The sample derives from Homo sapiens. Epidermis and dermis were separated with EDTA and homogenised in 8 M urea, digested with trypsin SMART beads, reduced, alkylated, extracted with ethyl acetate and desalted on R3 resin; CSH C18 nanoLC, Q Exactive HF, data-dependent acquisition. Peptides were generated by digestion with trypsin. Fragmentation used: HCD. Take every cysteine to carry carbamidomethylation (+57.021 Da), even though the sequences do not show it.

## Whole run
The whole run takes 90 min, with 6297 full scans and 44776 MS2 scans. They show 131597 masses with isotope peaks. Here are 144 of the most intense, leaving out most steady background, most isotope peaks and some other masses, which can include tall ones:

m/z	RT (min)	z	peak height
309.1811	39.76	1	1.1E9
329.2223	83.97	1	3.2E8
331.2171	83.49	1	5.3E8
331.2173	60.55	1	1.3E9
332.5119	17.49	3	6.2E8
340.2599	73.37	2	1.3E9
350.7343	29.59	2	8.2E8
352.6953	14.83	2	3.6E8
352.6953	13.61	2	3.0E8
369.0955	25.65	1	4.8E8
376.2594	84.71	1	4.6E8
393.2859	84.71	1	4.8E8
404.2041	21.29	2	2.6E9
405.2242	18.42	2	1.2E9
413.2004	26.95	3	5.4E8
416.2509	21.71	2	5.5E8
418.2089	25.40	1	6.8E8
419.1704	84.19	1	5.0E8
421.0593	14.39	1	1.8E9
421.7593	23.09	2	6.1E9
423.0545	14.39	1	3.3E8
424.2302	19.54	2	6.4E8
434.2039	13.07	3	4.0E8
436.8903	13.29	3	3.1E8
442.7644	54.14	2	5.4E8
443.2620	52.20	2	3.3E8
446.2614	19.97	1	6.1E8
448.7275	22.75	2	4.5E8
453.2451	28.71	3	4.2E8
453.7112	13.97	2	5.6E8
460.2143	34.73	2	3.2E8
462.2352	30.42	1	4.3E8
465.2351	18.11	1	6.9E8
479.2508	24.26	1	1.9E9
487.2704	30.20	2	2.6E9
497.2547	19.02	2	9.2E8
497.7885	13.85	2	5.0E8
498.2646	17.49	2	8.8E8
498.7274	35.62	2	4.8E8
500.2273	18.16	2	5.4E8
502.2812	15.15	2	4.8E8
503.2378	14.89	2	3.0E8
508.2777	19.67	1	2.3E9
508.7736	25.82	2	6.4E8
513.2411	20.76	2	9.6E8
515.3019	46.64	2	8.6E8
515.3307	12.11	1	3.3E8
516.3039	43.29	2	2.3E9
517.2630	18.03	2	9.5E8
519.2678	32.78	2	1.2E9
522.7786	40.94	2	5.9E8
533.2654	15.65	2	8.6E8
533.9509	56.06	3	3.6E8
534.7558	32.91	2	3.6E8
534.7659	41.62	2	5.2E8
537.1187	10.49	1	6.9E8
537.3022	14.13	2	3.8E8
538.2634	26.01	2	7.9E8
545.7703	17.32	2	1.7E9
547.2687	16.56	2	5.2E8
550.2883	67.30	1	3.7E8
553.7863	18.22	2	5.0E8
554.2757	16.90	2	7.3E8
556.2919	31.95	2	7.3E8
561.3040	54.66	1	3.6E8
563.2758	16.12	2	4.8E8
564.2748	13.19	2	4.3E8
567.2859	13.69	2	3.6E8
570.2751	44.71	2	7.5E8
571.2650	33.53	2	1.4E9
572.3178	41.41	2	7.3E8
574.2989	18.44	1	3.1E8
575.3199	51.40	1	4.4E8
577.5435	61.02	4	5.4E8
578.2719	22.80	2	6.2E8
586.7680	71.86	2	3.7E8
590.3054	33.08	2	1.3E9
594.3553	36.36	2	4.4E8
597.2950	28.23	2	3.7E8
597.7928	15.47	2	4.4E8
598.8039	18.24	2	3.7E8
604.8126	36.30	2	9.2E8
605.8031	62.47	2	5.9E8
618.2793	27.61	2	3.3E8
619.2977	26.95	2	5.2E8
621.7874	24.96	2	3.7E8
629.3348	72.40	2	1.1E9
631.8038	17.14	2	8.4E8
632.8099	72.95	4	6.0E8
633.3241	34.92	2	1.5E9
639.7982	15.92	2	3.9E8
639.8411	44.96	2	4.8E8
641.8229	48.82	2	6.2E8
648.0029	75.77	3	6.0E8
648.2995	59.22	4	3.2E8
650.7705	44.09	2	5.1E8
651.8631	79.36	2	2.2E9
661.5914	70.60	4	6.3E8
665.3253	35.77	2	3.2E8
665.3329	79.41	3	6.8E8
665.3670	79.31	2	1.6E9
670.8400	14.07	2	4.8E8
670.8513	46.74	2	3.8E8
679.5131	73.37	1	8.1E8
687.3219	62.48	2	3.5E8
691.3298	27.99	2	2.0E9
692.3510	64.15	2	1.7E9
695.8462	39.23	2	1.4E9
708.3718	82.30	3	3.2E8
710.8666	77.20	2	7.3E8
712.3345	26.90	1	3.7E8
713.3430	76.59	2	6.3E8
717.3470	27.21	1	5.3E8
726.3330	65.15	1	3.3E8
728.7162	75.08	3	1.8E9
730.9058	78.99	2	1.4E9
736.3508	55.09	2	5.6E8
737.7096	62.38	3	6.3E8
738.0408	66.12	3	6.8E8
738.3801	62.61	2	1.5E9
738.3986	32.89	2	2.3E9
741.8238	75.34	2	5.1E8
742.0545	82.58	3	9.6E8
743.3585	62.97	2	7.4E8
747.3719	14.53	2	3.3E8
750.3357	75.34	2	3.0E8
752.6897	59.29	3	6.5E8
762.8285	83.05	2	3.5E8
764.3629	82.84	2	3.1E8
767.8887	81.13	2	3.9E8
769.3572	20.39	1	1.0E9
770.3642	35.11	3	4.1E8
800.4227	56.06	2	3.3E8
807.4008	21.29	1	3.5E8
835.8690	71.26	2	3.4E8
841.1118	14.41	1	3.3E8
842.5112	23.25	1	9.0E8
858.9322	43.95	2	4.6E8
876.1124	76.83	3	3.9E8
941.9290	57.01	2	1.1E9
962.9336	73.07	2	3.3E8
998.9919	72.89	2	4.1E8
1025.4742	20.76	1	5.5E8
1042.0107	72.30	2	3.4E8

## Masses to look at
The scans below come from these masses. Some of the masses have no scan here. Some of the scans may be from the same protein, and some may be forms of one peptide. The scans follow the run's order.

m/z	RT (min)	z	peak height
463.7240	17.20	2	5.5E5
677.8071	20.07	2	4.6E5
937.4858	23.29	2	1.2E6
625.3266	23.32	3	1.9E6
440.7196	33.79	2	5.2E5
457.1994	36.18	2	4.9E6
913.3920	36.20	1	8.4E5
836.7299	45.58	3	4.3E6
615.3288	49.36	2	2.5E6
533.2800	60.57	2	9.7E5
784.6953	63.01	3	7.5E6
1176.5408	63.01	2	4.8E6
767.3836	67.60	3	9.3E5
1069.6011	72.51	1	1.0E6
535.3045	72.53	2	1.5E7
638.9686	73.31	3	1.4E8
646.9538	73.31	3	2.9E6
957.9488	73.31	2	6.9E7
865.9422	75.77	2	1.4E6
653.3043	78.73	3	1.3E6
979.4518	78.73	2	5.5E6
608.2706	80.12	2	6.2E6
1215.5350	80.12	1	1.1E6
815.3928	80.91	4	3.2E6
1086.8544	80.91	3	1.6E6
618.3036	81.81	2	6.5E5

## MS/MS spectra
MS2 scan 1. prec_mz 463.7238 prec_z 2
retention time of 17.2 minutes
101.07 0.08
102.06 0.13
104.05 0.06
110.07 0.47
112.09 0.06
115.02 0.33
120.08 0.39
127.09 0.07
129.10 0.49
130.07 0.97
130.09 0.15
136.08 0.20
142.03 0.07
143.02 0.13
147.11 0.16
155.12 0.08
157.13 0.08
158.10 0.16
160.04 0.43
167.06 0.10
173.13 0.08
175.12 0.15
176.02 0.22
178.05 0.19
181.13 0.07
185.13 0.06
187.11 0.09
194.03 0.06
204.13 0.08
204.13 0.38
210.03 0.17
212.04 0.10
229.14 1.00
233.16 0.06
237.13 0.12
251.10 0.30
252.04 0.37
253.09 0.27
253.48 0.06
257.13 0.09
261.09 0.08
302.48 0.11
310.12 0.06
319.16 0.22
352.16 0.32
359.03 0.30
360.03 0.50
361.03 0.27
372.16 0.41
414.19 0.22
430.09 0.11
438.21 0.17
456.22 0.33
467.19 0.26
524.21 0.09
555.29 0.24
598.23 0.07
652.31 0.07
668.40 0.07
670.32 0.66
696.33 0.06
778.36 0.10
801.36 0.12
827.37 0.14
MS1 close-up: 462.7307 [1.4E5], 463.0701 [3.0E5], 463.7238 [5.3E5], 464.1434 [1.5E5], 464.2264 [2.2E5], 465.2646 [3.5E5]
Proposed sequence: [Delta:H(2)C(2)]-VMDVHDGK
Match probability: 80%
Protein: Keratin, type I cytoskeletal 14 (KRT14, P02533) (or a close relative), if the peptide is right
Fragment matches: Imm-M (104.05) | Imm-H (110.07) | y1-H2O (129.10) | y1-NH3 (130.09) | y1 (147.11) | y2-NH3 (187.11) | y2 (204.13) | a2 (229.14) | b2 (257.13) | internal HDG (310.12) | y3 (319.16) | internal DVH (352.16) | b3 (372.16) | y4-H2O (438.21) | y4 (456.22) | internal DVHD (467.19) | y5 (555.29) | y6-H2O (652.31) | y6 (670.32) | y7 (801.36)

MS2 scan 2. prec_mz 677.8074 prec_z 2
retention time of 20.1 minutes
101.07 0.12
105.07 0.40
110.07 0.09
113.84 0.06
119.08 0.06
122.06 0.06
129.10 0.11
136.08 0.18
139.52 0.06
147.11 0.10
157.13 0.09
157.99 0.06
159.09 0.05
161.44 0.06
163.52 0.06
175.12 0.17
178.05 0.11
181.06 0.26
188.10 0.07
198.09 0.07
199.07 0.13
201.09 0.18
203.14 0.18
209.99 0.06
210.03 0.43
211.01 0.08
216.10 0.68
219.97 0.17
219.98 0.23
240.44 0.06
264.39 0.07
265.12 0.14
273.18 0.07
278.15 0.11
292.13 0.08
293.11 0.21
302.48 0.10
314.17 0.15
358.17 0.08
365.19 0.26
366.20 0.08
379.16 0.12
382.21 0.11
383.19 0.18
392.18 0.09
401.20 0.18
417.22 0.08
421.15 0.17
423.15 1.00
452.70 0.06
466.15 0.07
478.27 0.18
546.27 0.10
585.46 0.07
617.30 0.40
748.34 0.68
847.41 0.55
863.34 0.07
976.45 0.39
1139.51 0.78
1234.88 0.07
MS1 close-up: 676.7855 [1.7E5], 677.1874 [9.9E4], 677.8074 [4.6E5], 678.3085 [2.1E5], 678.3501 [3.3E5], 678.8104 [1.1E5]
Proposed sequence: SQYEVMAEQNR
Match probability: 99%
Protein: Keratin, type I cytoskeletal 19 (KRT19, P08727) (or a close relative)
Fragment matches: Imm-Q (101.07) | Imm-Y (136.08) | y1 (175.12) | a2 (188.10) | b2-H2O (198.09) | b2-NH3 (199.07) | b2 (216.10) | b3 (379.16) | internal YEV (392.18) | y3 (417.22) | y4 (546.27) | y5 (617.30) | y6 (748.34) | y7 (847.41) | y8 (976.45) | y9 (1139.51)

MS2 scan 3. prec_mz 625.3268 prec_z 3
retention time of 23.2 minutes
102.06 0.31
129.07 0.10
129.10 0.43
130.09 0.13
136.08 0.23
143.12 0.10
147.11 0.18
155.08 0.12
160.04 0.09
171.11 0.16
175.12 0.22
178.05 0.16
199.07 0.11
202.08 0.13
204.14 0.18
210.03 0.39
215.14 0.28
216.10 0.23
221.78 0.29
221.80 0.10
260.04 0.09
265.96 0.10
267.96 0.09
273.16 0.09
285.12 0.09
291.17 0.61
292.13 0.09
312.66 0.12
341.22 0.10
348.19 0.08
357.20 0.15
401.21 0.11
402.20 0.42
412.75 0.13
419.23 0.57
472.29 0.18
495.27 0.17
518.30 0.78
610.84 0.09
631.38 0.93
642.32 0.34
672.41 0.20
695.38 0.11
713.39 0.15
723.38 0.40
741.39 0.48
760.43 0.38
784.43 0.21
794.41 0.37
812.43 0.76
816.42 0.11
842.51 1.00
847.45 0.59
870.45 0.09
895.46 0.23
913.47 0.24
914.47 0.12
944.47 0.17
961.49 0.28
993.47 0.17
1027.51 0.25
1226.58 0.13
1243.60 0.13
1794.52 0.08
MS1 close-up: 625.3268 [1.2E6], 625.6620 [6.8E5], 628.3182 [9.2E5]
Proposed sequence: ELNREVATNSELVQSGK
Match probability: 99%
Protein: Keratin, type I cytoskeletal 14 (KRT14, P02533) (or a close relative)
Fragment matches: a1 (102.06) | y1-H2O (129.10) | y1-NH3 (130.09) | internal VA-CO (143.12) | y1 (147.11) | internal VA (171.11) | internal NS (202.08) | y2 (204.14) | a2 (215.14) | internal TN (216.10) | y3-H2O (273.16) | y3 (291.17) | b5-H2O^2+ (312.66) | internal LVQ (341.22) | y4-H2O (401.21) | y4-NH3 (402.20) | y4 (419.23) | b4-H2O (495.27) | y5 (518.30) | y6 (631.38) | b5 (642.32) | a6 (713.39) | b6-H2O (723.38) | b6 (741.39) | y7 (760.43) | a7 (784.43) | b7-H2O (794.41) | b7 (812.43) | y15^2+ (816.42) | y8 (847.45) | b8-H2O (895.46) | b8 (913.47) | y9-NH3 (944.47) | y9 (961.49) | b9 (1027.51) | b11-NH3 (1226.58) | b11 (1243.60)

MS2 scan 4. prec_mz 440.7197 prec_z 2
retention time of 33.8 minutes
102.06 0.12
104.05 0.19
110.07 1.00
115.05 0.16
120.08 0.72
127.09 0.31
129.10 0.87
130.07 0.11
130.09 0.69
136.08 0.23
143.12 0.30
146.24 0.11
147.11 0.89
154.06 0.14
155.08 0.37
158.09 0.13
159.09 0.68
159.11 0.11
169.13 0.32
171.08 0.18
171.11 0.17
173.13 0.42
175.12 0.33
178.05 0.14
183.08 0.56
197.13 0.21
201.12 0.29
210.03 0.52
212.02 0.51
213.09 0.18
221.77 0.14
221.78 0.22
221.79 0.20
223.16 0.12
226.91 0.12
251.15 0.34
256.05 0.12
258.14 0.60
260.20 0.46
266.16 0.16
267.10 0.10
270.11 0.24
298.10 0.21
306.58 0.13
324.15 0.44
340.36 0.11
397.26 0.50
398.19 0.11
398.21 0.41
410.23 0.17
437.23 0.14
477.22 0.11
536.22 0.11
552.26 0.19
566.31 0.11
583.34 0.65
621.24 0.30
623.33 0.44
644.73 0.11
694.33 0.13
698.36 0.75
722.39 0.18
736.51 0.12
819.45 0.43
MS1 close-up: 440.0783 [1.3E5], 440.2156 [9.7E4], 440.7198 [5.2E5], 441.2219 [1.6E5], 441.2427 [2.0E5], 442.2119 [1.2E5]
Proposed sequence: [Formyl]-GPDWHLK
Match probability: 85%
Protein: Neuroblast differentiation-associated protein AHNAK (AHNAK, Q09666)
Fragment matches: Imm-H (110.07) | y1-H2O (129.10) | y1-NH3 (130.09) | y1 (147.11) | a2 (155.08) | Imm-W (159.09) | b2 (183.08) | y2 (260.20) | a3 (270.11) | b3 (298.10) | y3 (397.26) | y6^2+ (398.21) | internal WHL (437.23) | internal PDWH (536.22) | internal DWHL (552.26) | y4-NH3 (566.31) | y4 (583.34) | b5 (621.24) | y5 (698.36)

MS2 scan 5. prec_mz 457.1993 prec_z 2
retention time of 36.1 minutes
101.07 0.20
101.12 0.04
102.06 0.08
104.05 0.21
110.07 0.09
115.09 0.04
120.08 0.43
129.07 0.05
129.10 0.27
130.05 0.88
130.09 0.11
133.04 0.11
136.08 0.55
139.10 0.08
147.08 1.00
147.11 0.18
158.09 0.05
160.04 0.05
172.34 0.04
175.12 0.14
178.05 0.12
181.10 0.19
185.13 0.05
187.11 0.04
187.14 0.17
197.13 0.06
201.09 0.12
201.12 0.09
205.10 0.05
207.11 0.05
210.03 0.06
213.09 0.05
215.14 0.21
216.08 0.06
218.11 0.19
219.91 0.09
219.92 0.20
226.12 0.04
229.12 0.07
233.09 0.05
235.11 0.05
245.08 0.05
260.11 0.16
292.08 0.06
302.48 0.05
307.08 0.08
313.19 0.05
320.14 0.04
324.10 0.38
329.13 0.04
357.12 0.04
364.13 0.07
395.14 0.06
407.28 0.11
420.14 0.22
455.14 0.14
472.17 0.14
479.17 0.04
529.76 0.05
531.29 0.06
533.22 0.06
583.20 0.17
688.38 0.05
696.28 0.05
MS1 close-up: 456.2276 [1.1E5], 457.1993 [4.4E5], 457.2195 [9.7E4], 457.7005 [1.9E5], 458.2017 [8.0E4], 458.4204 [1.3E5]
Proposed sequence: YCMQLAQ
Match probability: 95%
Protein: Keratin, type I cytoskeletal 14 (KRT14, P02533) (or a close relative)
Fragment matches: Imm-Q (101.07) | Imm-M (104.05) | y1-H2O (129.07) | y1-NH3 (130.05) | Imm-C(cam) (133.04) | Imm-Y (136.08) | y1 (147.08) | internal LA (185.13) | y2-NH3 (201.09) | y2 (218.11) | internal MQ (260.11) | internal CM (292.08) | y3-H2O (313.19) | b2 (324.10) | internal CMQ (420.14) | b3 (455.14) | internal CMQL (533.22) | b4 (583.20) | b5 (696.28)

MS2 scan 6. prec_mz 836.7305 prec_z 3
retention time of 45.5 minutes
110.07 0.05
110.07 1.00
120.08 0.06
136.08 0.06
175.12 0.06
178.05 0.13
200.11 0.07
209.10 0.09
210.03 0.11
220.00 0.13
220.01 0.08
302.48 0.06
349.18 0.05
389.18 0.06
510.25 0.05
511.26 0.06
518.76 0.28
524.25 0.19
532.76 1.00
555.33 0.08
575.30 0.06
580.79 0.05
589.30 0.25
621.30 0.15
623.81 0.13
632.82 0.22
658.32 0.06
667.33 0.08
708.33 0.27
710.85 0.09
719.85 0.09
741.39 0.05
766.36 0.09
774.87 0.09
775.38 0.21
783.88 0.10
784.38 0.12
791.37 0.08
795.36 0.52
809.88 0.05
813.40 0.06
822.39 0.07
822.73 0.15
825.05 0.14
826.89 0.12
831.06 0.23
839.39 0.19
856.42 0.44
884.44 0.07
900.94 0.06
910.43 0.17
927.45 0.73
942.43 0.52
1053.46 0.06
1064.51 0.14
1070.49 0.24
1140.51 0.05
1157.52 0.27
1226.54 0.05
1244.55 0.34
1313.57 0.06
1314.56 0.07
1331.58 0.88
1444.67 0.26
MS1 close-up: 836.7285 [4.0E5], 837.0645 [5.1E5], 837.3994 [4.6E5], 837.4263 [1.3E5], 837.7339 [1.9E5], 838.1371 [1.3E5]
Proposed sequence: [Carbamyl]-RLLEGEDAHLSSSQFSSGSQSSR
Match probability: 80%
Protein: Keratin, type I cytoskeletal 14 (KRT14, P02533) (or a close relative), if the peptide is right
Fragment matches: Imm-H (110.07) | Imm-F (120.08) | y1 (175.12) | b1 (200.11) | internal AH (209.10) | y3 (349.18) | y8-H2O^2+ (389.18) | b9-NH3^2+ (524.25) | b9^2+ (532.76) | b4 (555.33) | b10-NH3^2+ (580.79) | b10^2+ (589.30) | y6 (621.30) | b11-H2O^2+ (623.81) | b11^2+ (632.82) | b12-H2O^2+ (667.33) | y7 (708.33) | b13-H2O^2+ (710.85) | b13^2+ (719.85) | b6 (741.39) | b14-H2O^2+ (774.87) | b14^2+ (783.88) | b14^2+ isotope (784.38) | y15^2+ (791.37) | y8 (795.36) | y16^2+ (826.89) | p-NH3^3+ (831.06) | b7-NH3 (839.39) | b7 (856.42) | b16^2+ (900.94) | b8-NH3 (910.43) | b8 (927.45) | y9 (942.43) | y10-NH3 (1053.46) | b9 (1064.51) | y10 (1070.49) | y11 (1157.52) | y12-H2O (1226.54) | y12 (1244.55) | y13-H2O (1313.57) | y13-NH3 (1314.56) | y13 (1331.58) | y14 (1444.67)

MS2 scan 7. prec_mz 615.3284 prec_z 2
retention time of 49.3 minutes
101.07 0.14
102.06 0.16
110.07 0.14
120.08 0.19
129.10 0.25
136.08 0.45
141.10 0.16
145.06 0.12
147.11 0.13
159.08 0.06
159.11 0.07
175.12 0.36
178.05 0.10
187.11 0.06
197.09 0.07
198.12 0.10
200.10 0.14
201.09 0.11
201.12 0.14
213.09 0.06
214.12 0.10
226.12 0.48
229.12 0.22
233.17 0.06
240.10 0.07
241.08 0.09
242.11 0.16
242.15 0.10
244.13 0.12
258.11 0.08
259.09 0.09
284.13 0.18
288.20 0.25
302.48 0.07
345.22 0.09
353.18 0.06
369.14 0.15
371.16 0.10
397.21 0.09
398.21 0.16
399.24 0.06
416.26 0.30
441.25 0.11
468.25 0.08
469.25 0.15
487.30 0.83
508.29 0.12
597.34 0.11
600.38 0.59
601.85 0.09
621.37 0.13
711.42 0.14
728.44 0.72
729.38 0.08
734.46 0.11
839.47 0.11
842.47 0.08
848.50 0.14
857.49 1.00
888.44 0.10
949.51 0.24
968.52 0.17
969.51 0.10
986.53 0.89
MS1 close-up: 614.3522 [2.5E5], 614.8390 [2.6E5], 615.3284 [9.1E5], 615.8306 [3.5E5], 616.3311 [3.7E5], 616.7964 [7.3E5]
Proposed sequence: GSVEEQLAQLR
Match probability: 99%
Protein: Keratin, type I cytoskeletal 14 (KRT14, P02533) (or a close relative)
Fragment matches: Imm-Q (101.07) | Imm-E (102.06) | b2 (145.06) | internal SV-CO (159.11) | y1 (175.12) | internal SV (187.11) | internal AQ (200.10) | internal VE-CO (201.12) | b3-H2O (226.12) | internal VE (229.12) | internal EQ-H2O (240.10) | internal EE-H2O (241.08) | internal QL (242.15) | b3 (244.13) | internal EQ (258.11) | internal EE (259.09) | y2 (288.20) | y3-NH3 (399.24) | y3 (416.26) | y4 (487.30) | y5 (600.38) | y6-NH3 (711.42) | y6 (728.44) | y7-H2O (839.47) | y7 (857.49) | y8-H2O (968.52) | y8 (986.53)

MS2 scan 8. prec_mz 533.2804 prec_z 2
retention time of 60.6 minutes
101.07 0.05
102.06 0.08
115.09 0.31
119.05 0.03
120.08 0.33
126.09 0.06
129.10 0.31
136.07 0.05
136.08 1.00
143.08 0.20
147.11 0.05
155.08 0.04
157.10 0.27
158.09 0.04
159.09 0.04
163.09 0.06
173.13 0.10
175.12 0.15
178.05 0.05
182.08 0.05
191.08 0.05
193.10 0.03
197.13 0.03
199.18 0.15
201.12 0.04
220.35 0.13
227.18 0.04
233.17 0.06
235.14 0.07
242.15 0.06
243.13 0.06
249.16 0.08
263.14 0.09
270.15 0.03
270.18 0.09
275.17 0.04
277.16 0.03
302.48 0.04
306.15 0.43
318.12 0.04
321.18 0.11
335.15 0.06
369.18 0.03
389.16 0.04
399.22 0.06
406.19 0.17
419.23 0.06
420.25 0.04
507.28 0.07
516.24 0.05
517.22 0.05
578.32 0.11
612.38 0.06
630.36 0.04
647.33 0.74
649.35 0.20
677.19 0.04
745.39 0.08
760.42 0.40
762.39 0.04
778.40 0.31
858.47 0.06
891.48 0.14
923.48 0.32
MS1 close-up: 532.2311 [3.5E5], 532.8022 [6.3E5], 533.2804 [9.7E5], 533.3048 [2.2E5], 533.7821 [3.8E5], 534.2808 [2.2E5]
Proposed sequence: [Carbamyl]-VYIIQACR
Match probability: 85%
Protein: Caspase-14 (CASP14, P31944)
Fragment matches: Imm-Q (101.07) | a1 (115.09) | Imm-Y (136.08) | b1 (143.08) | y1-NH3 (158.09) | y1 (175.12) | internal II-CO (199.18) | internal II (227.18) | internal IQ (242.15) | internal YI-CO (249.16) | internal YI (277.16) | b2 (306.15) | y2-NH3 (318.12) | y2 (335.15) | y3-NH3 (389.16) | y3 (406.19) | b3 (419.23) | y4-H2O (516.24) | y4-NH3 (517.22) | y5 (647.33) | y6 (760.42) | y7 (923.48)

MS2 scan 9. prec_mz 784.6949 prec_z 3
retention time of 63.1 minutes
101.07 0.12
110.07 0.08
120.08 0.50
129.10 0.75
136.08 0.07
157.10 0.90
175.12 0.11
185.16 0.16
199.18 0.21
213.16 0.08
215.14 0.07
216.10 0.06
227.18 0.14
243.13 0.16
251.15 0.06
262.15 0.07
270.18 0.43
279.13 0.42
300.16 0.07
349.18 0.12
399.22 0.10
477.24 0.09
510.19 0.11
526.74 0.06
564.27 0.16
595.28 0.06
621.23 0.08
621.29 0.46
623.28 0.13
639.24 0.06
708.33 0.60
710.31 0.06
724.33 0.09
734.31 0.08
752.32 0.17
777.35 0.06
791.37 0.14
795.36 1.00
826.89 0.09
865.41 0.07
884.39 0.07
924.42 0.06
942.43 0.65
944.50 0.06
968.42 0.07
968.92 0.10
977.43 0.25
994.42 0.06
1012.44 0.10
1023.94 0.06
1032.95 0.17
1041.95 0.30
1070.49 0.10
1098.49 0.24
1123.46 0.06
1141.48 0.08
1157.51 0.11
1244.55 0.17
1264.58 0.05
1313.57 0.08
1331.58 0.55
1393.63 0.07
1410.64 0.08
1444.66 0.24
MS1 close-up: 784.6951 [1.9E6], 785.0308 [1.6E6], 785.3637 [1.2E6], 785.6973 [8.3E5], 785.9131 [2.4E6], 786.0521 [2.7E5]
Proposed sequence: [Carbamyl]-LLEGEDAHLSSSQFSSGSQSSR
Match probability: 90%
Protein: Keratin, type I cytoskeletal 14 (KRT14, P02533) (or a close relative)
Fragment matches: Imm-Q (101.07) | Imm-H (110.07) | Imm-F (120.08) | a1 (129.10) | b1 (157.10) | y1 (175.12) | internal LE-CO (215.14) | internal SQ (216.10) | internal LE (243.13) | internal HL (251.15) | y2 (262.15) | b2 (270.18) | internal LEG (300.16) | y3 (349.18) | b3 (399.22) | y4 (477.24) | y10-H2O^2+ (526.74) | y5 (564.27) | y6 (621.29) | y7 (708.33) | y8-H2O (777.35) | y15^2+ (791.37) | y8 (795.36) | y16^2+ (826.89) | y17^2+ (884.39) | y9-H2O (924.42) | y9 (942.43) | y19-H2O^2+ (968.42) | y19-NH3^2+ (968.92) | y19^2+ (977.43) | y20-H2O^2+ (1032.95) | y20^2+ (1041.95) | y10 (1070.49) | y21^2+ (1098.49) | y11 (1157.51) | y12 (1244.55) | b12-H2O (1264.58) | y13-H2O (1313.57) | y13 (1331.58) | b13-NH3 (1393.63) | b13 (1410.64) | y14 (1444.66)

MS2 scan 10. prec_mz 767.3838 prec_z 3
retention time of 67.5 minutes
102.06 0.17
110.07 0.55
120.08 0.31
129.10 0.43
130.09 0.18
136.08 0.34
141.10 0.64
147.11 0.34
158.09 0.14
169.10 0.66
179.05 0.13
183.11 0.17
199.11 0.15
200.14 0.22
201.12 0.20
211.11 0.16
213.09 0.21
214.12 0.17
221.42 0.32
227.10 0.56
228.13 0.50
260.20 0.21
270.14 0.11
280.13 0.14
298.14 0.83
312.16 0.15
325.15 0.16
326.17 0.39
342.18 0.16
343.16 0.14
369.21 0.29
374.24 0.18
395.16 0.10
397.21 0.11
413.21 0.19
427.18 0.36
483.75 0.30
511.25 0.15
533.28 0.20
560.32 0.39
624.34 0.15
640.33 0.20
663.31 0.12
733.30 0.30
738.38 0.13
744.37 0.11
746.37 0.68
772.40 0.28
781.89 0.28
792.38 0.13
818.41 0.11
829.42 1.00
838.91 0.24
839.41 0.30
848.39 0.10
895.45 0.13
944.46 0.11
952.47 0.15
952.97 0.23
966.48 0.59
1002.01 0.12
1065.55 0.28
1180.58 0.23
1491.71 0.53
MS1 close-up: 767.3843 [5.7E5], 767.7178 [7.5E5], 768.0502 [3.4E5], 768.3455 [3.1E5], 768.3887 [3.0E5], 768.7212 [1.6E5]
Proposed sequence: APEVNLNAPDVDVHGPDWNLK
Match probability: 99%
Protein: Neuroblast differentiation-associated protein AHNAK (AHNAK, Q09666)
Fragment matches: Imm-E (102.06) | Imm-H (110.07) | y1-H2O (129.10) | y1-NH3 (130.09) | a2 (141.10) | y1 (147.11) | b2 (169.10) | internal PE-CO (199.11) | internal NL-CO (200.14) | internal PD (213.09) | internal VN (214.12) | internal PE (227.10) | internal NL (228.13) | y2 (260.20) | a3 (270.14) | b3-H2O (280.13) | b3 (298.14) | internal PDV (312.16) | internal EVN-H2O (325.15) | internal PEV (326.17) | internal NLN (342.18) | internal EVN (343.16) | a4 (369.21) | y3 (374.24) | b4 (397.21) | internal NLNA (413.21) | internal PDVD (427.18) | y8^2+ (483.75) | b5 (511.25) | y9^2+ (533.28) | y4 (560.32) | b6 (624.34) | y11^2+ (640.33) | internal PDVDVH (663.31) | b7 (738.38) | y13^2+ (746.37) | y6 (772.40) | y14^2+ (781.89) | b8-NH3 (792.38) | y7 (829.42) | y15^2+ (838.91) | y15^2+ isotope (839.41) | y16^2+ (895.45) | y17^2+ (952.47) | y17^2+ isotope (952.97) | y8 (966.48) | y18^2+ (1002.01) | y9 (1065.55) | y10 (1180.58) | y13 (1491.71)

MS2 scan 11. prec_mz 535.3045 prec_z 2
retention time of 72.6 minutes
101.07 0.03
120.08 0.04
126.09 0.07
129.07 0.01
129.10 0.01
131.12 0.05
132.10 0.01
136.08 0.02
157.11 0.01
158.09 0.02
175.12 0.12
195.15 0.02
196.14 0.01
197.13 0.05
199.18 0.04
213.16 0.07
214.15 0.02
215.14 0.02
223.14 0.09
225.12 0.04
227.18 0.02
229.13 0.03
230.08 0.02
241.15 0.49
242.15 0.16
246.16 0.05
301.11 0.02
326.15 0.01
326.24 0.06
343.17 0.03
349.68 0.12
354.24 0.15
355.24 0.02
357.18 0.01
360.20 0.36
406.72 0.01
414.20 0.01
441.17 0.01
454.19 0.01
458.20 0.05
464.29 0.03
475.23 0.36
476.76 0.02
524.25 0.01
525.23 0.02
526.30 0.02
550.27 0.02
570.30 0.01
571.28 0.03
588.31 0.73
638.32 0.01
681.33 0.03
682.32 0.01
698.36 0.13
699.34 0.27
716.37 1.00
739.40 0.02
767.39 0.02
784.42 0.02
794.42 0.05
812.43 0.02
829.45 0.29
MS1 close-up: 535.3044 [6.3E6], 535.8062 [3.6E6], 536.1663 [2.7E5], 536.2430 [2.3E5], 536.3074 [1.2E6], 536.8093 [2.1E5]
Proposed sequence: [Formyl]-IVLQIDNAR
Match probability: 90%
Protein: Keratin, type I cytoskeletal 19 (KRT19, P08727) (or a close relative)
Fragment matches: Imm-Q (101.07) | y1-H2O (157.11) | y1-NH3 (158.09) | y1 (175.12) | a2 (213.16) | internal LQ-CO (214.15) | b2-H2O (223.14) | y2-NH3 (229.13) | internal DN (230.08) | b2 (241.15) | internal LQ (242.15) | y2 (246.16) | internal DNA (301.11) | a3 (326.24) | y3-NH3 (343.17) | y6-H2O^2+ (349.68) | b3 (354.24) | internal LQI (355.24) | internal QID (357.18) | y3 (360.20) | y7-NH3^2+ (406.72) | internal IDNA (414.20) | y4-NH3 (458.20) | b4-H2O (464.29) | y4 (475.23) | p-H2O^2+ (526.30) | y5-H2O (570.30) | y5-NH3 (571.28) | y5 (588.31) | y6-H2O (698.36) | y6-NH3 (699.34) | y6 (716.37) | y7-NH3 (812.43) | y7 (829.45)

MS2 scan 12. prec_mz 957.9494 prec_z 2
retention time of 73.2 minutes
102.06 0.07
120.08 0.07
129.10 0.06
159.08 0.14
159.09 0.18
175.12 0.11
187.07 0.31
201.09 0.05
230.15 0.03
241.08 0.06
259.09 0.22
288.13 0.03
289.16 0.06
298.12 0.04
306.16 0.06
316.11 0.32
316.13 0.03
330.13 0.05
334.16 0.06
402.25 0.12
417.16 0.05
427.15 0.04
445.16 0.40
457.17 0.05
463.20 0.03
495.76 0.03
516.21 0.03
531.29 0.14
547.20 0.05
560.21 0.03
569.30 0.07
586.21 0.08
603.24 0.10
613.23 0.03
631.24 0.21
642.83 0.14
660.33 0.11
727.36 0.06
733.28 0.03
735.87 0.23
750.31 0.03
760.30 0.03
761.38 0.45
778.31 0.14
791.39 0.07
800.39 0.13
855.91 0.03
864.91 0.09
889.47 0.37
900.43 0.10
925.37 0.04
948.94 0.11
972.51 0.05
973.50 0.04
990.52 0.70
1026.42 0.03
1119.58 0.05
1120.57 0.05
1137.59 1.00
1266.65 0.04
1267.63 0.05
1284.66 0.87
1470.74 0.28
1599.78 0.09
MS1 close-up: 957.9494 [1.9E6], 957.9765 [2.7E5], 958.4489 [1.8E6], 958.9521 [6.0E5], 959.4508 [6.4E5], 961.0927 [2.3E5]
Proposed sequence: DAEEWFFTKTEELNR
Match probability: 99%
Protein: Keratin, type I cytoskeletal 14 (KRT14, P02533) (or a close relative)
Fragment matches: Imm-E (102.06) | Imm-F (120.08) | a2 (159.08) | Imm-W (159.09) | y1 (175.12) | b2 (187.07) | internal AE (201.09) | internal TK (230.15) | internal EE-H2O (241.08) | internal EE (259.09) | internal EW-CO (288.13) | y2 (289.16) | internal EW-H2O (298.12) | internal WF-CO (306.16) | b3 (316.11) | internal EW (316.13) | internal AEE (330.13) | internal WF (334.16) | y3 (402.25) | a4 (417.16) | b4-H2O (427.15) | b4 (445.16) | internal EWF (463.20) | y8^2+ (495.76) | internal AEEW (516.21) | y4 (531.29) | y9^2+ (569.30) | a5 (603.24) | b5-H2O (613.23) | b5 (631.24) | y10^2+ (642.83) | y5 (660.33) | y11-NH3^2+ (727.36) | y11^2+ (735.87) | a6 (750.31) | b6-H2O (760.30) | y6 (761.38) | b6 (778.31) | y12-H2O^2+ (791.39) | y12^2+ (800.39) | y13-H2O^2+ (855.91) | y13^2+ (864.91) | y7 (889.47) | y14^2+ (900.43) | b7 (925.37) | p-H2O^2+ (948.94) | y8-H2O (972.51) | y8-NH3 (973.50) | y8 (990.52) | b8 (1026.42) | y9-H2O (1119.58) | y9-NH3 (1120.57) | y9 (1137.59) | y10-H2O (1266.65) | y10-NH3 (1267.63) | y10 (1284.66) | y11 (1470.74) | y12 (1599.78)

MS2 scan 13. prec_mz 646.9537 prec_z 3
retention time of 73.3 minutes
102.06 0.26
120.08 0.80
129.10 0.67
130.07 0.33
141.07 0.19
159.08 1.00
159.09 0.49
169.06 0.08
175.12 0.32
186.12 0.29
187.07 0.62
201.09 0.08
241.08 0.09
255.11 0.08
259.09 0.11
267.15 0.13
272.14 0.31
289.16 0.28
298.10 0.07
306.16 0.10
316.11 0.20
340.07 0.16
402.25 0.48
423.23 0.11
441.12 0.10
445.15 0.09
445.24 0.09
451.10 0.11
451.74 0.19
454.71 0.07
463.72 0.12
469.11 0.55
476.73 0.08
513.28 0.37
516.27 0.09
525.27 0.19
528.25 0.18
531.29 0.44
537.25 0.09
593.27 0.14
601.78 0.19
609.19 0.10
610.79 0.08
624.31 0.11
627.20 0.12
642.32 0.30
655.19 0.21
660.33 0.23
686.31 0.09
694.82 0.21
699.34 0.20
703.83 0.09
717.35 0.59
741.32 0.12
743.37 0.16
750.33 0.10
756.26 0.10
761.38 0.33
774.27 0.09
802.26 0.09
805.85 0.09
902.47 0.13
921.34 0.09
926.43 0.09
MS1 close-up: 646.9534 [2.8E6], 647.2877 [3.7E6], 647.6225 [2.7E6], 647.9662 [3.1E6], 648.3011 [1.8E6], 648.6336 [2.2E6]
Compared with scan 12, this peptide measures about 23.96 Da heavier. Recurring here: that scan's b2, b3, y1, y2, y3, y4, y5 and y6. Shifted by that mass: that scan's b4 to 469.11, b5 to 655.19, b6 to 802.26.
Proposed sequence: DAEEWFFTKTEELNR + an aluminium ion in place of three protons (+23.958 Da) (site open)
Match probability: 90%
Protein: Keratin, type I cytoskeletal 14 (KRT14, P02533) (or a close relative)
Fragment matches: Imm-E (102.06) | Imm-F (120.08) | a2 (159.08) | Imm-W (159.09) | b2-H2O (169.06) | y1 (175.12) | b2 (187.07) | internal AE (201.09) | internal EE-H2O (241.08) | internal EE (259.09) | y2-NH3 (272.14) | y2 (289.16) | b3-H2O (298.10) | b3 (316.11) | y3 (402.25) | a4 (441.12) | y7^2+ (445.24) | b4-H2O (451.10) | b4 (469.11) | y4-H2O (513.28) | y4 (531.29) | a5 (627.20) | y5-H2O (642.32) | b5 (655.19) | y5 (660.33) | y6-H2O (743.37) | y6 (761.38) | a6 (774.27) | b6 (802.26)

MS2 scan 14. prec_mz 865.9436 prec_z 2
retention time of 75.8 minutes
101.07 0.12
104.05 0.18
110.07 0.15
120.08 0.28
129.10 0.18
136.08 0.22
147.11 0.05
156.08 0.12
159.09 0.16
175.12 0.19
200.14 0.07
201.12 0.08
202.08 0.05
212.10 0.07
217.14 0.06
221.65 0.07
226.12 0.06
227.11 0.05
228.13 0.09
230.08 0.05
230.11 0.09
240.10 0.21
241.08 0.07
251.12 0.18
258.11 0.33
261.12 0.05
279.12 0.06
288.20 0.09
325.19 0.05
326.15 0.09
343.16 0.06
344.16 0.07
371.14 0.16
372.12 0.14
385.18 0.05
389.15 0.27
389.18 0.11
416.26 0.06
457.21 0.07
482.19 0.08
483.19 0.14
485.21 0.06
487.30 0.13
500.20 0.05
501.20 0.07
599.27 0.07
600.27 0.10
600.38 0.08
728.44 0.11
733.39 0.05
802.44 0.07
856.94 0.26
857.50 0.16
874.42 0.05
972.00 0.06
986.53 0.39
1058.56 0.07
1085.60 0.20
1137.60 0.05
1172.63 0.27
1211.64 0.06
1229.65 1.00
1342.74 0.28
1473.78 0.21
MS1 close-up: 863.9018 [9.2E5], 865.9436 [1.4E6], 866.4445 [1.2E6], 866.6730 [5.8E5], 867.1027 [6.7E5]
Relative to scan 7, the neutral mass is about 501.23 Da heavier. Recurring here: scan 7's y1, y2, y3, y4, y5, y6 and y8.
Proposed sequence: QEMIGSVEEQLAQLR
Match probability: 99%
Protein: Keratin, type I cytoskeletal 14 (KRT14, P02533) (or a close relative)
Fragment matches: a1 (101.07) | Imm-M (104.05) | y1 (175.12) | a2 (230.11) | b2-H2O (240.10) | b2-NH3 (241.08) | b2 (258.11) | y2 (288.20) | b3-H2O (371.14) | b3-NH3 (372.12) | b3 (389.15) | y3 (416.26) | b4-NH3 (485.21) | y4 (487.30) | y5 (600.38) | y6 (728.44) | p-H2O^2+ (856.94) | y8 (986.53) | y9 (1085.60) | y10 (1172.63) | y11-H2O (1211.64) | y11 (1229.65) | y12 (1342.74) | y13 (1473.78)

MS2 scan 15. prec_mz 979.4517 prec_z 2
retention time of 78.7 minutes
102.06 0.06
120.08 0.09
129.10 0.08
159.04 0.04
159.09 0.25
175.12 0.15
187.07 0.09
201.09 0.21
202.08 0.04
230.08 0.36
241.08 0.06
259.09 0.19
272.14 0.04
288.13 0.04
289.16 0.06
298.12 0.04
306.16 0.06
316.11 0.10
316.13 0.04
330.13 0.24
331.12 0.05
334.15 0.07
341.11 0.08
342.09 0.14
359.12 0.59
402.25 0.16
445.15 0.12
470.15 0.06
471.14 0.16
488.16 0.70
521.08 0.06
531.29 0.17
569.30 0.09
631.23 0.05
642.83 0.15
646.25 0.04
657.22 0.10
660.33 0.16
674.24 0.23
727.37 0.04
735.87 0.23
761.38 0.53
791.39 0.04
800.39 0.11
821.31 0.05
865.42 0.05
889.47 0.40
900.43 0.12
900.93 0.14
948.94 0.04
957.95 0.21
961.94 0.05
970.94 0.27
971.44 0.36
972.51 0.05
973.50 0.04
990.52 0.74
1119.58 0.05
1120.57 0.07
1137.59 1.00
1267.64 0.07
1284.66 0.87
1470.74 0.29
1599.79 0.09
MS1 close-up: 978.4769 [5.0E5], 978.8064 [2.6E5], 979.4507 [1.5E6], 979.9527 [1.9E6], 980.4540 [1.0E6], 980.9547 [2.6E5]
Compared with scan 12, this peptide measures about 43.00 Da heavier. Shared peaks include scan 12's y9^2+, y10, y10^2+, y11, y11^2+, y12, y12^2+ and y14^2+. Shifted by that mass: that scan's b2 to 230.08, b3 to 359.12, b4 to 488.16, b5 to 674.24, b6 to 821.31.
Proposed sequence: [Carbamyl]-DAEEWFFTKTEELNR
Match probability: 85%
Protein: Keratin, type I cytoskeletal 14 (KRT14, P02533) (or a close relative)
Fragment matches: Imm-E (102.06) | Imm-F (120.08) | b1 (159.04) | Imm-W (159.09) | y1 (175.12) | internal AE (201.09) | a2 (202.08) | b2 (230.08) | internal EE-H2O (241.08) | internal EE (259.09) | y2-NH3 (272.14) | y2 (289.16) | internal WF-CO (306.16) | internal AEE (330.13) | a3 (331.12) | internal WF (334.15) | b3-H2O (341.11) | b3 (359.12) | y3 (402.25) | b4-H2O (470.15) | b4 (488.16) | y4 (531.29) | y9^2+ (569.30) | y10^2+ (642.83) | a5 (646.25) | y5 (660.33) | b5 (674.24) | y11^2+ (735.87) | y6 (761.38) | y12-H2O^2+ (791.39) | y12^2+ (800.39) | b6 (821.31) | y7 (889.47) | y14^2+ (900.43) | y14^2+ isotope (900.93) | p-NH3^2+ (970.94) | p-NH3^2+ isotope (971.44) | y8-H2O (972.51) | y8-NH3 (973.50) | y8 (990.52) | y9-H2O (1119.58) | y9-NH3 (1120.57) | y9 (1137.59) | y10-NH3 (1267.64) | y10 (1284.66) | y11 (1470.74) | y12 (1599.79)

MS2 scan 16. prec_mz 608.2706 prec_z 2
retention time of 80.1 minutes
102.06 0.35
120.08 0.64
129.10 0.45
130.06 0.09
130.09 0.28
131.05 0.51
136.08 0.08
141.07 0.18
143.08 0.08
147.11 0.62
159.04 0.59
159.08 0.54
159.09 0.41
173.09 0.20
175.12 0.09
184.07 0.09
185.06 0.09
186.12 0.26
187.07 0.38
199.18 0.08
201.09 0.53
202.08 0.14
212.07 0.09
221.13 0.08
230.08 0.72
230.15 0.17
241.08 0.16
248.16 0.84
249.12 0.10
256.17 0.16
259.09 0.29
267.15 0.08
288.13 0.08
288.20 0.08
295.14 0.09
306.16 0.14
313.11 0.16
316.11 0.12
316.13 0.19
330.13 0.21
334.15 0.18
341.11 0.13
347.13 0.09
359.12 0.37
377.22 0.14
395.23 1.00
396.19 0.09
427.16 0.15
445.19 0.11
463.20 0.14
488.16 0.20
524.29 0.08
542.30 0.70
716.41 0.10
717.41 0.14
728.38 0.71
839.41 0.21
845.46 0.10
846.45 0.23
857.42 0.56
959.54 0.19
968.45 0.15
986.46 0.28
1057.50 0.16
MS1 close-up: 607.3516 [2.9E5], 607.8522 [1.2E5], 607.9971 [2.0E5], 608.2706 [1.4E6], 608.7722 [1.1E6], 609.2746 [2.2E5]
Compared with scan 15, the neutral mass is about 742.36 Da lighter. Shared peaks include scan 15's b1, b2, b3 and b4. Shifted by that mass: that scan's y7 to 147.11 (y1 here), y8 to 248.16 (y2 here), y9 to 395.23 (y3 here), y10 to 542.30 (y4 here), y11 to 728.38 (y5 here).
Proposed sequence: [Carbamyl]-DAEEWFFTK
Match probability: 90%
Protein: Keratin, type I cytoskeletal 14 (KRT14, P02533) (or a close relative)
Fragment matches: Imm-E (102.06) | Imm-F (120.08) | y1-H2O (129.10) | y1-NH3 (130.09) | a1 (131.05) | y1 (147.11) | b1 (159.04) | Imm-W (159.09) | internal AE-CO (173.09) | internal AE (201.09) | a2 (202.08) | b2-H2O (212.07) | internal FT-CO (221.13) | b2 (230.08) | y2-H2O (230.15) | internal EE-H2O (241.08) | y2 (248.16) | internal FT (249.12) | internal EE (259.09) | internal FF-CO (267.15) | internal EW-CO (288.13) | internal FF (295.14) | internal WF-CO (306.16) | internal EW (316.13) | internal AEE (330.13) | internal WF (334.15) | b3-H2O (341.11) | b3 (359.12) | y3-H2O (377.22) | y3 (395.23) | internal FFT (396.19) | internal EWF-H2O (445.19) | internal EWF (463.20) | b4 (488.16) | y4-H2O (524.29) | y4 (542.30) | y5 (728.38) | y6-H2O (839.41) | y6 (857.42) | y7-H2O (968.45) | y7 (986.46) | y8 (1057.50)

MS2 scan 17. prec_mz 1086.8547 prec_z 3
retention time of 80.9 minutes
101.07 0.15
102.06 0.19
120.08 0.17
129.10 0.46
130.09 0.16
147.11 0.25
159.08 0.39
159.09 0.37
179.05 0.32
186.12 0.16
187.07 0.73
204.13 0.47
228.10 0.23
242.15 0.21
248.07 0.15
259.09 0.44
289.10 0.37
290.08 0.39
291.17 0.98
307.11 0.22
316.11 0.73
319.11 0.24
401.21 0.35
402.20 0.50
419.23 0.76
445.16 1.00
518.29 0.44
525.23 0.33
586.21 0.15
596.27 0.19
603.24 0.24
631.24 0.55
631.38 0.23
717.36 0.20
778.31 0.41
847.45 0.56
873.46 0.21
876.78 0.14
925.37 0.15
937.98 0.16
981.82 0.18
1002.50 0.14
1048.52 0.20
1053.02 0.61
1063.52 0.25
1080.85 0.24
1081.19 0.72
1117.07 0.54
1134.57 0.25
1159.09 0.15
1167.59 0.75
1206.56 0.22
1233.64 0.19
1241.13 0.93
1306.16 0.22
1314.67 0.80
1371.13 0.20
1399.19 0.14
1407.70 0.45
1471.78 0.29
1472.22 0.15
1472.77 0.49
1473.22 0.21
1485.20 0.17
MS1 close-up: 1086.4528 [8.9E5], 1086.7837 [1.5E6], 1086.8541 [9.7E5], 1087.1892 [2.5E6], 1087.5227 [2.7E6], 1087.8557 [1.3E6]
Against scan 12, this peptide measures about 1343.66 Da heavier. Shared peaks include that scan's b2, b3, b4, b5, b6 and b7. Moved by the same mass, divided by the ion's charge: scan 12's y8^2+ to 1167.59 (y21^2+ here), y9^2+ to 1241.13 (y22^2+ here), y10^2+ to 1314.67 (y23^2+ here), y11^2+ to 1407.70 (y24^2+ here), y12^2+ to 1472.22 (y25^2+ here).
Proposed sequence: DAEEWFFTKTEELNREVATN[Deamidated]SELVQSGK
Match probability: 98%
Protein: Keratin, type I cytoskeletal 14 (KRT14, P02533) (or a close relative)
Fragment matches: Imm-Q (101.07) | Imm-E (102.06) | Imm-F (120.08) | y1-H2O (129.10) | y1-NH3 (130.09) | y1 (147.11) | a2 (159.08) | Imm-W (159.09) | y2-H2O (186.12) | b2 (187.07) | y2 (204.13) | internal EE (259.09) | y3 (291.17) | b3 (316.11) | y4-H2O (401.21) | y4-NH3 (402.20) | y4 (419.23) | b4 (445.16) | y5 (518.29) | a5 (603.24) | b5 (631.24) | y6 (631.38) | b6 (778.31) | y8 (847.45) | y16^2+ (873.46) | b7 (925.37) | y17^2+ (937.98) | y25^3+ (981.82) | y18^2+ (1002.50) | y19^2+ (1053.02) | y10 (1063.52) | p-H2O^3+ (1080.85) | p-NH3^3+ (1081.19) | y20^2+ (1117.07) | y11 (1134.57) | y21-NH3^2+ (1159.09) | y21^2+ (1167.59) | b20^2+ (1206.56) | y12 (1233.64) | y22^2+ (1241.13) | y23^2+ (1314.67) | b23^2+ (1371.13) | y24-NH3^2+ (1399.19) | y24^2+ (1407.70) | y25^2+ (1472.22)

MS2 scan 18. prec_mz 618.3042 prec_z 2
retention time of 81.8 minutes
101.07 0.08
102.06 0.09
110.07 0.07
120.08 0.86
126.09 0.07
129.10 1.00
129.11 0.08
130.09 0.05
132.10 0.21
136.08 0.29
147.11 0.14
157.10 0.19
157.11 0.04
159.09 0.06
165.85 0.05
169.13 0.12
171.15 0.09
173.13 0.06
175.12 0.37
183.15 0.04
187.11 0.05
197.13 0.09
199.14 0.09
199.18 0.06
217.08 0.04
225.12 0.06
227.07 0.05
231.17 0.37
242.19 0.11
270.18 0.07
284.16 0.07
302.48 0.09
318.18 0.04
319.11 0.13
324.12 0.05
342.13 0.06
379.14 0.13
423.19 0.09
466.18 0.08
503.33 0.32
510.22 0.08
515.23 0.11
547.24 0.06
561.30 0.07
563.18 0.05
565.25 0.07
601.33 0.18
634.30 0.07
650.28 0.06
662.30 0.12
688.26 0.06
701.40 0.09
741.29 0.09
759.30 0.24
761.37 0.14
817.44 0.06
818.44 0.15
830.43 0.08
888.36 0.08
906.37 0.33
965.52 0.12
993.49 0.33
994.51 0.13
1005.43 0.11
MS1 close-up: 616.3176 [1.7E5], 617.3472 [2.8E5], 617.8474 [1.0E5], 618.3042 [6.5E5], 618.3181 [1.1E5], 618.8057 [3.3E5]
Proposed sequence: EDPVSCAFVVL
Match probability: 99%
Protein: Caspase-14 (CASP14, P31944)
Fragment matches: a1 (102.06) | Imm-F (120.08) | y1 (132.10) | a2 (217.08) | b2-H2O (227.07) | y2 (231.17) | internal PVS (284.16) | internal AFV (318.18) | internal SCA (319.11) | b3-H2O (324.12) | b3 (342.13) | internal CAF (379.14) | b4-H2O (423.19) | internal SCAF (466.18) | b5-H2O (510.22) | internal PVSCA (515.23) | internal PVSCAF (662.30) | b6 (688.26) | b7-H2O (741.29) | b7 (759.30) | b8-H2O (888.36) | b8 (906.37) | b9 (1005.43)

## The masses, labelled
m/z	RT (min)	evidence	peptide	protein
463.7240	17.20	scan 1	[Delta:H(2)C(2)]-VMDVHDGK (uncertain)	KRT14 (or a close relative), if the peptide is right
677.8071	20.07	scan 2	SQYEVMAEQNR	KRT19 (or a close relative)
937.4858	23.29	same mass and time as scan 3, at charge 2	ELNREVATNSELVQSGK	KRT14 (or a close relative)
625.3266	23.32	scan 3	ELNREVATNSELVQSGK	KRT14 (or a close relative)
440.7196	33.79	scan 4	[Formyl]-GPDWHLK	AHNAK
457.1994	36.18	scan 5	YCMQLAQ	KRT14 (or a close relative)
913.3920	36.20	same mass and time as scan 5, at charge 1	YCMQLAQ	KRT14 (or a close relative)
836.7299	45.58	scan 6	[Carbamyl]-RLLEGEDAHLSSSQFSSGSQSSR (uncertain)	KRT14 (or a close relative), if the peptide is right
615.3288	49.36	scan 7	GSVEEQLAQLR	KRT14 (or a close relative)
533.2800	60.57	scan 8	[Carbamyl]-VYIIQACR	CASP14
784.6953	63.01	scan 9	[Carbamyl]-LLEGEDAHLSSSQFSSGSQSSR	KRT14 (or a close relative)
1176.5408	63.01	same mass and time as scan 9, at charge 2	[Carbamyl]-LLEGEDAHLSSSQFSSGSQSSR	KRT14 (or a close relative)
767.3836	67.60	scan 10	APEVNLNAPDVDVHGPDWNLK	AHNAK
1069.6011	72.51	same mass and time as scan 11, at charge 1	[Formyl]-IVLQIDNAR	KRT19 (or a close relative)
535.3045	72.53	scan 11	[Formyl]-IVLQIDNAR	KRT19 (or a close relative)
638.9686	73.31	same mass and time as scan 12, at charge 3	DAEEWFFTKTEELNR	KRT14 (or a close relative)
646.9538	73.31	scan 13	DAEEWFFTKTEELNR + an aluminium ion in place of three protons (+23.958 Da) (site open)	KRT14 (or a close relative)
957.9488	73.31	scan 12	DAEEWFFTKTEELNR	KRT14 (or a close relative)
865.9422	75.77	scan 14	QEMIGSVEEQLAQLR	KRT14 (or a close relative)
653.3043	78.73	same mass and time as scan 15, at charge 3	[Carbamyl]-DAEEWFFTKTEELNR	KRT14 (or a close relative)
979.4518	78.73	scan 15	[Carbamyl]-DAEEWFFTKTEELNR	KRT14 (or a close relative)
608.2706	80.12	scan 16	[Carbamyl]-DAEEWFFTK	KRT14 (or a close relative)
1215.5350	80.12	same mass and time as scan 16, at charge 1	[Carbamyl]-DAEEWFFTK	KRT14 (or a close relative)
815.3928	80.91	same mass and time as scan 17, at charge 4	DAEEWFFTKTEELNREVATN[Deamidated]SELVQSGK	KRT14 (or a close relative)
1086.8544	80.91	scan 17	DAEEWFFTKTEELNREVATN[Deamidated]SELVQSGK	KRT14 (or a close relative)
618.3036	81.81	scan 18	EDPVSCAFVVL	CASP14

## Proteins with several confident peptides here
- Scans 2 and 11: 2 peptides of Keratin, type I cytoskeletal 19 (KRT19, P08727). These scans cover residues 151-159 and 254-264 of its 400 residues. 1 of the peptides could also come from a close relative.
- Scans 3, 5, 7, 9, 12, 13, 14, 15, 16 and 17: 8 peptides of Keratin, type I cytoskeletal 14 (KRT14, P02533). These scans cover residues 301-328, 366-372, 374-388 and 418-439 of its 472 residues. 2 of the peptides could also come from a close relative. Scans 1 and 6 may belong here too.
- Scans 4 and 10: 2 peptides of Neuroblast differentiation-associated protein AHNAK (AHNAK, Q09666). These scans cover residues 742-748 and 3453-3473 of its 5890 residues.
- Scans 8 and 18: 2 peptides of Caspase-14 (CASP14, P31944). These scans cover residues 76-86 and 126-133 of its 242 residues.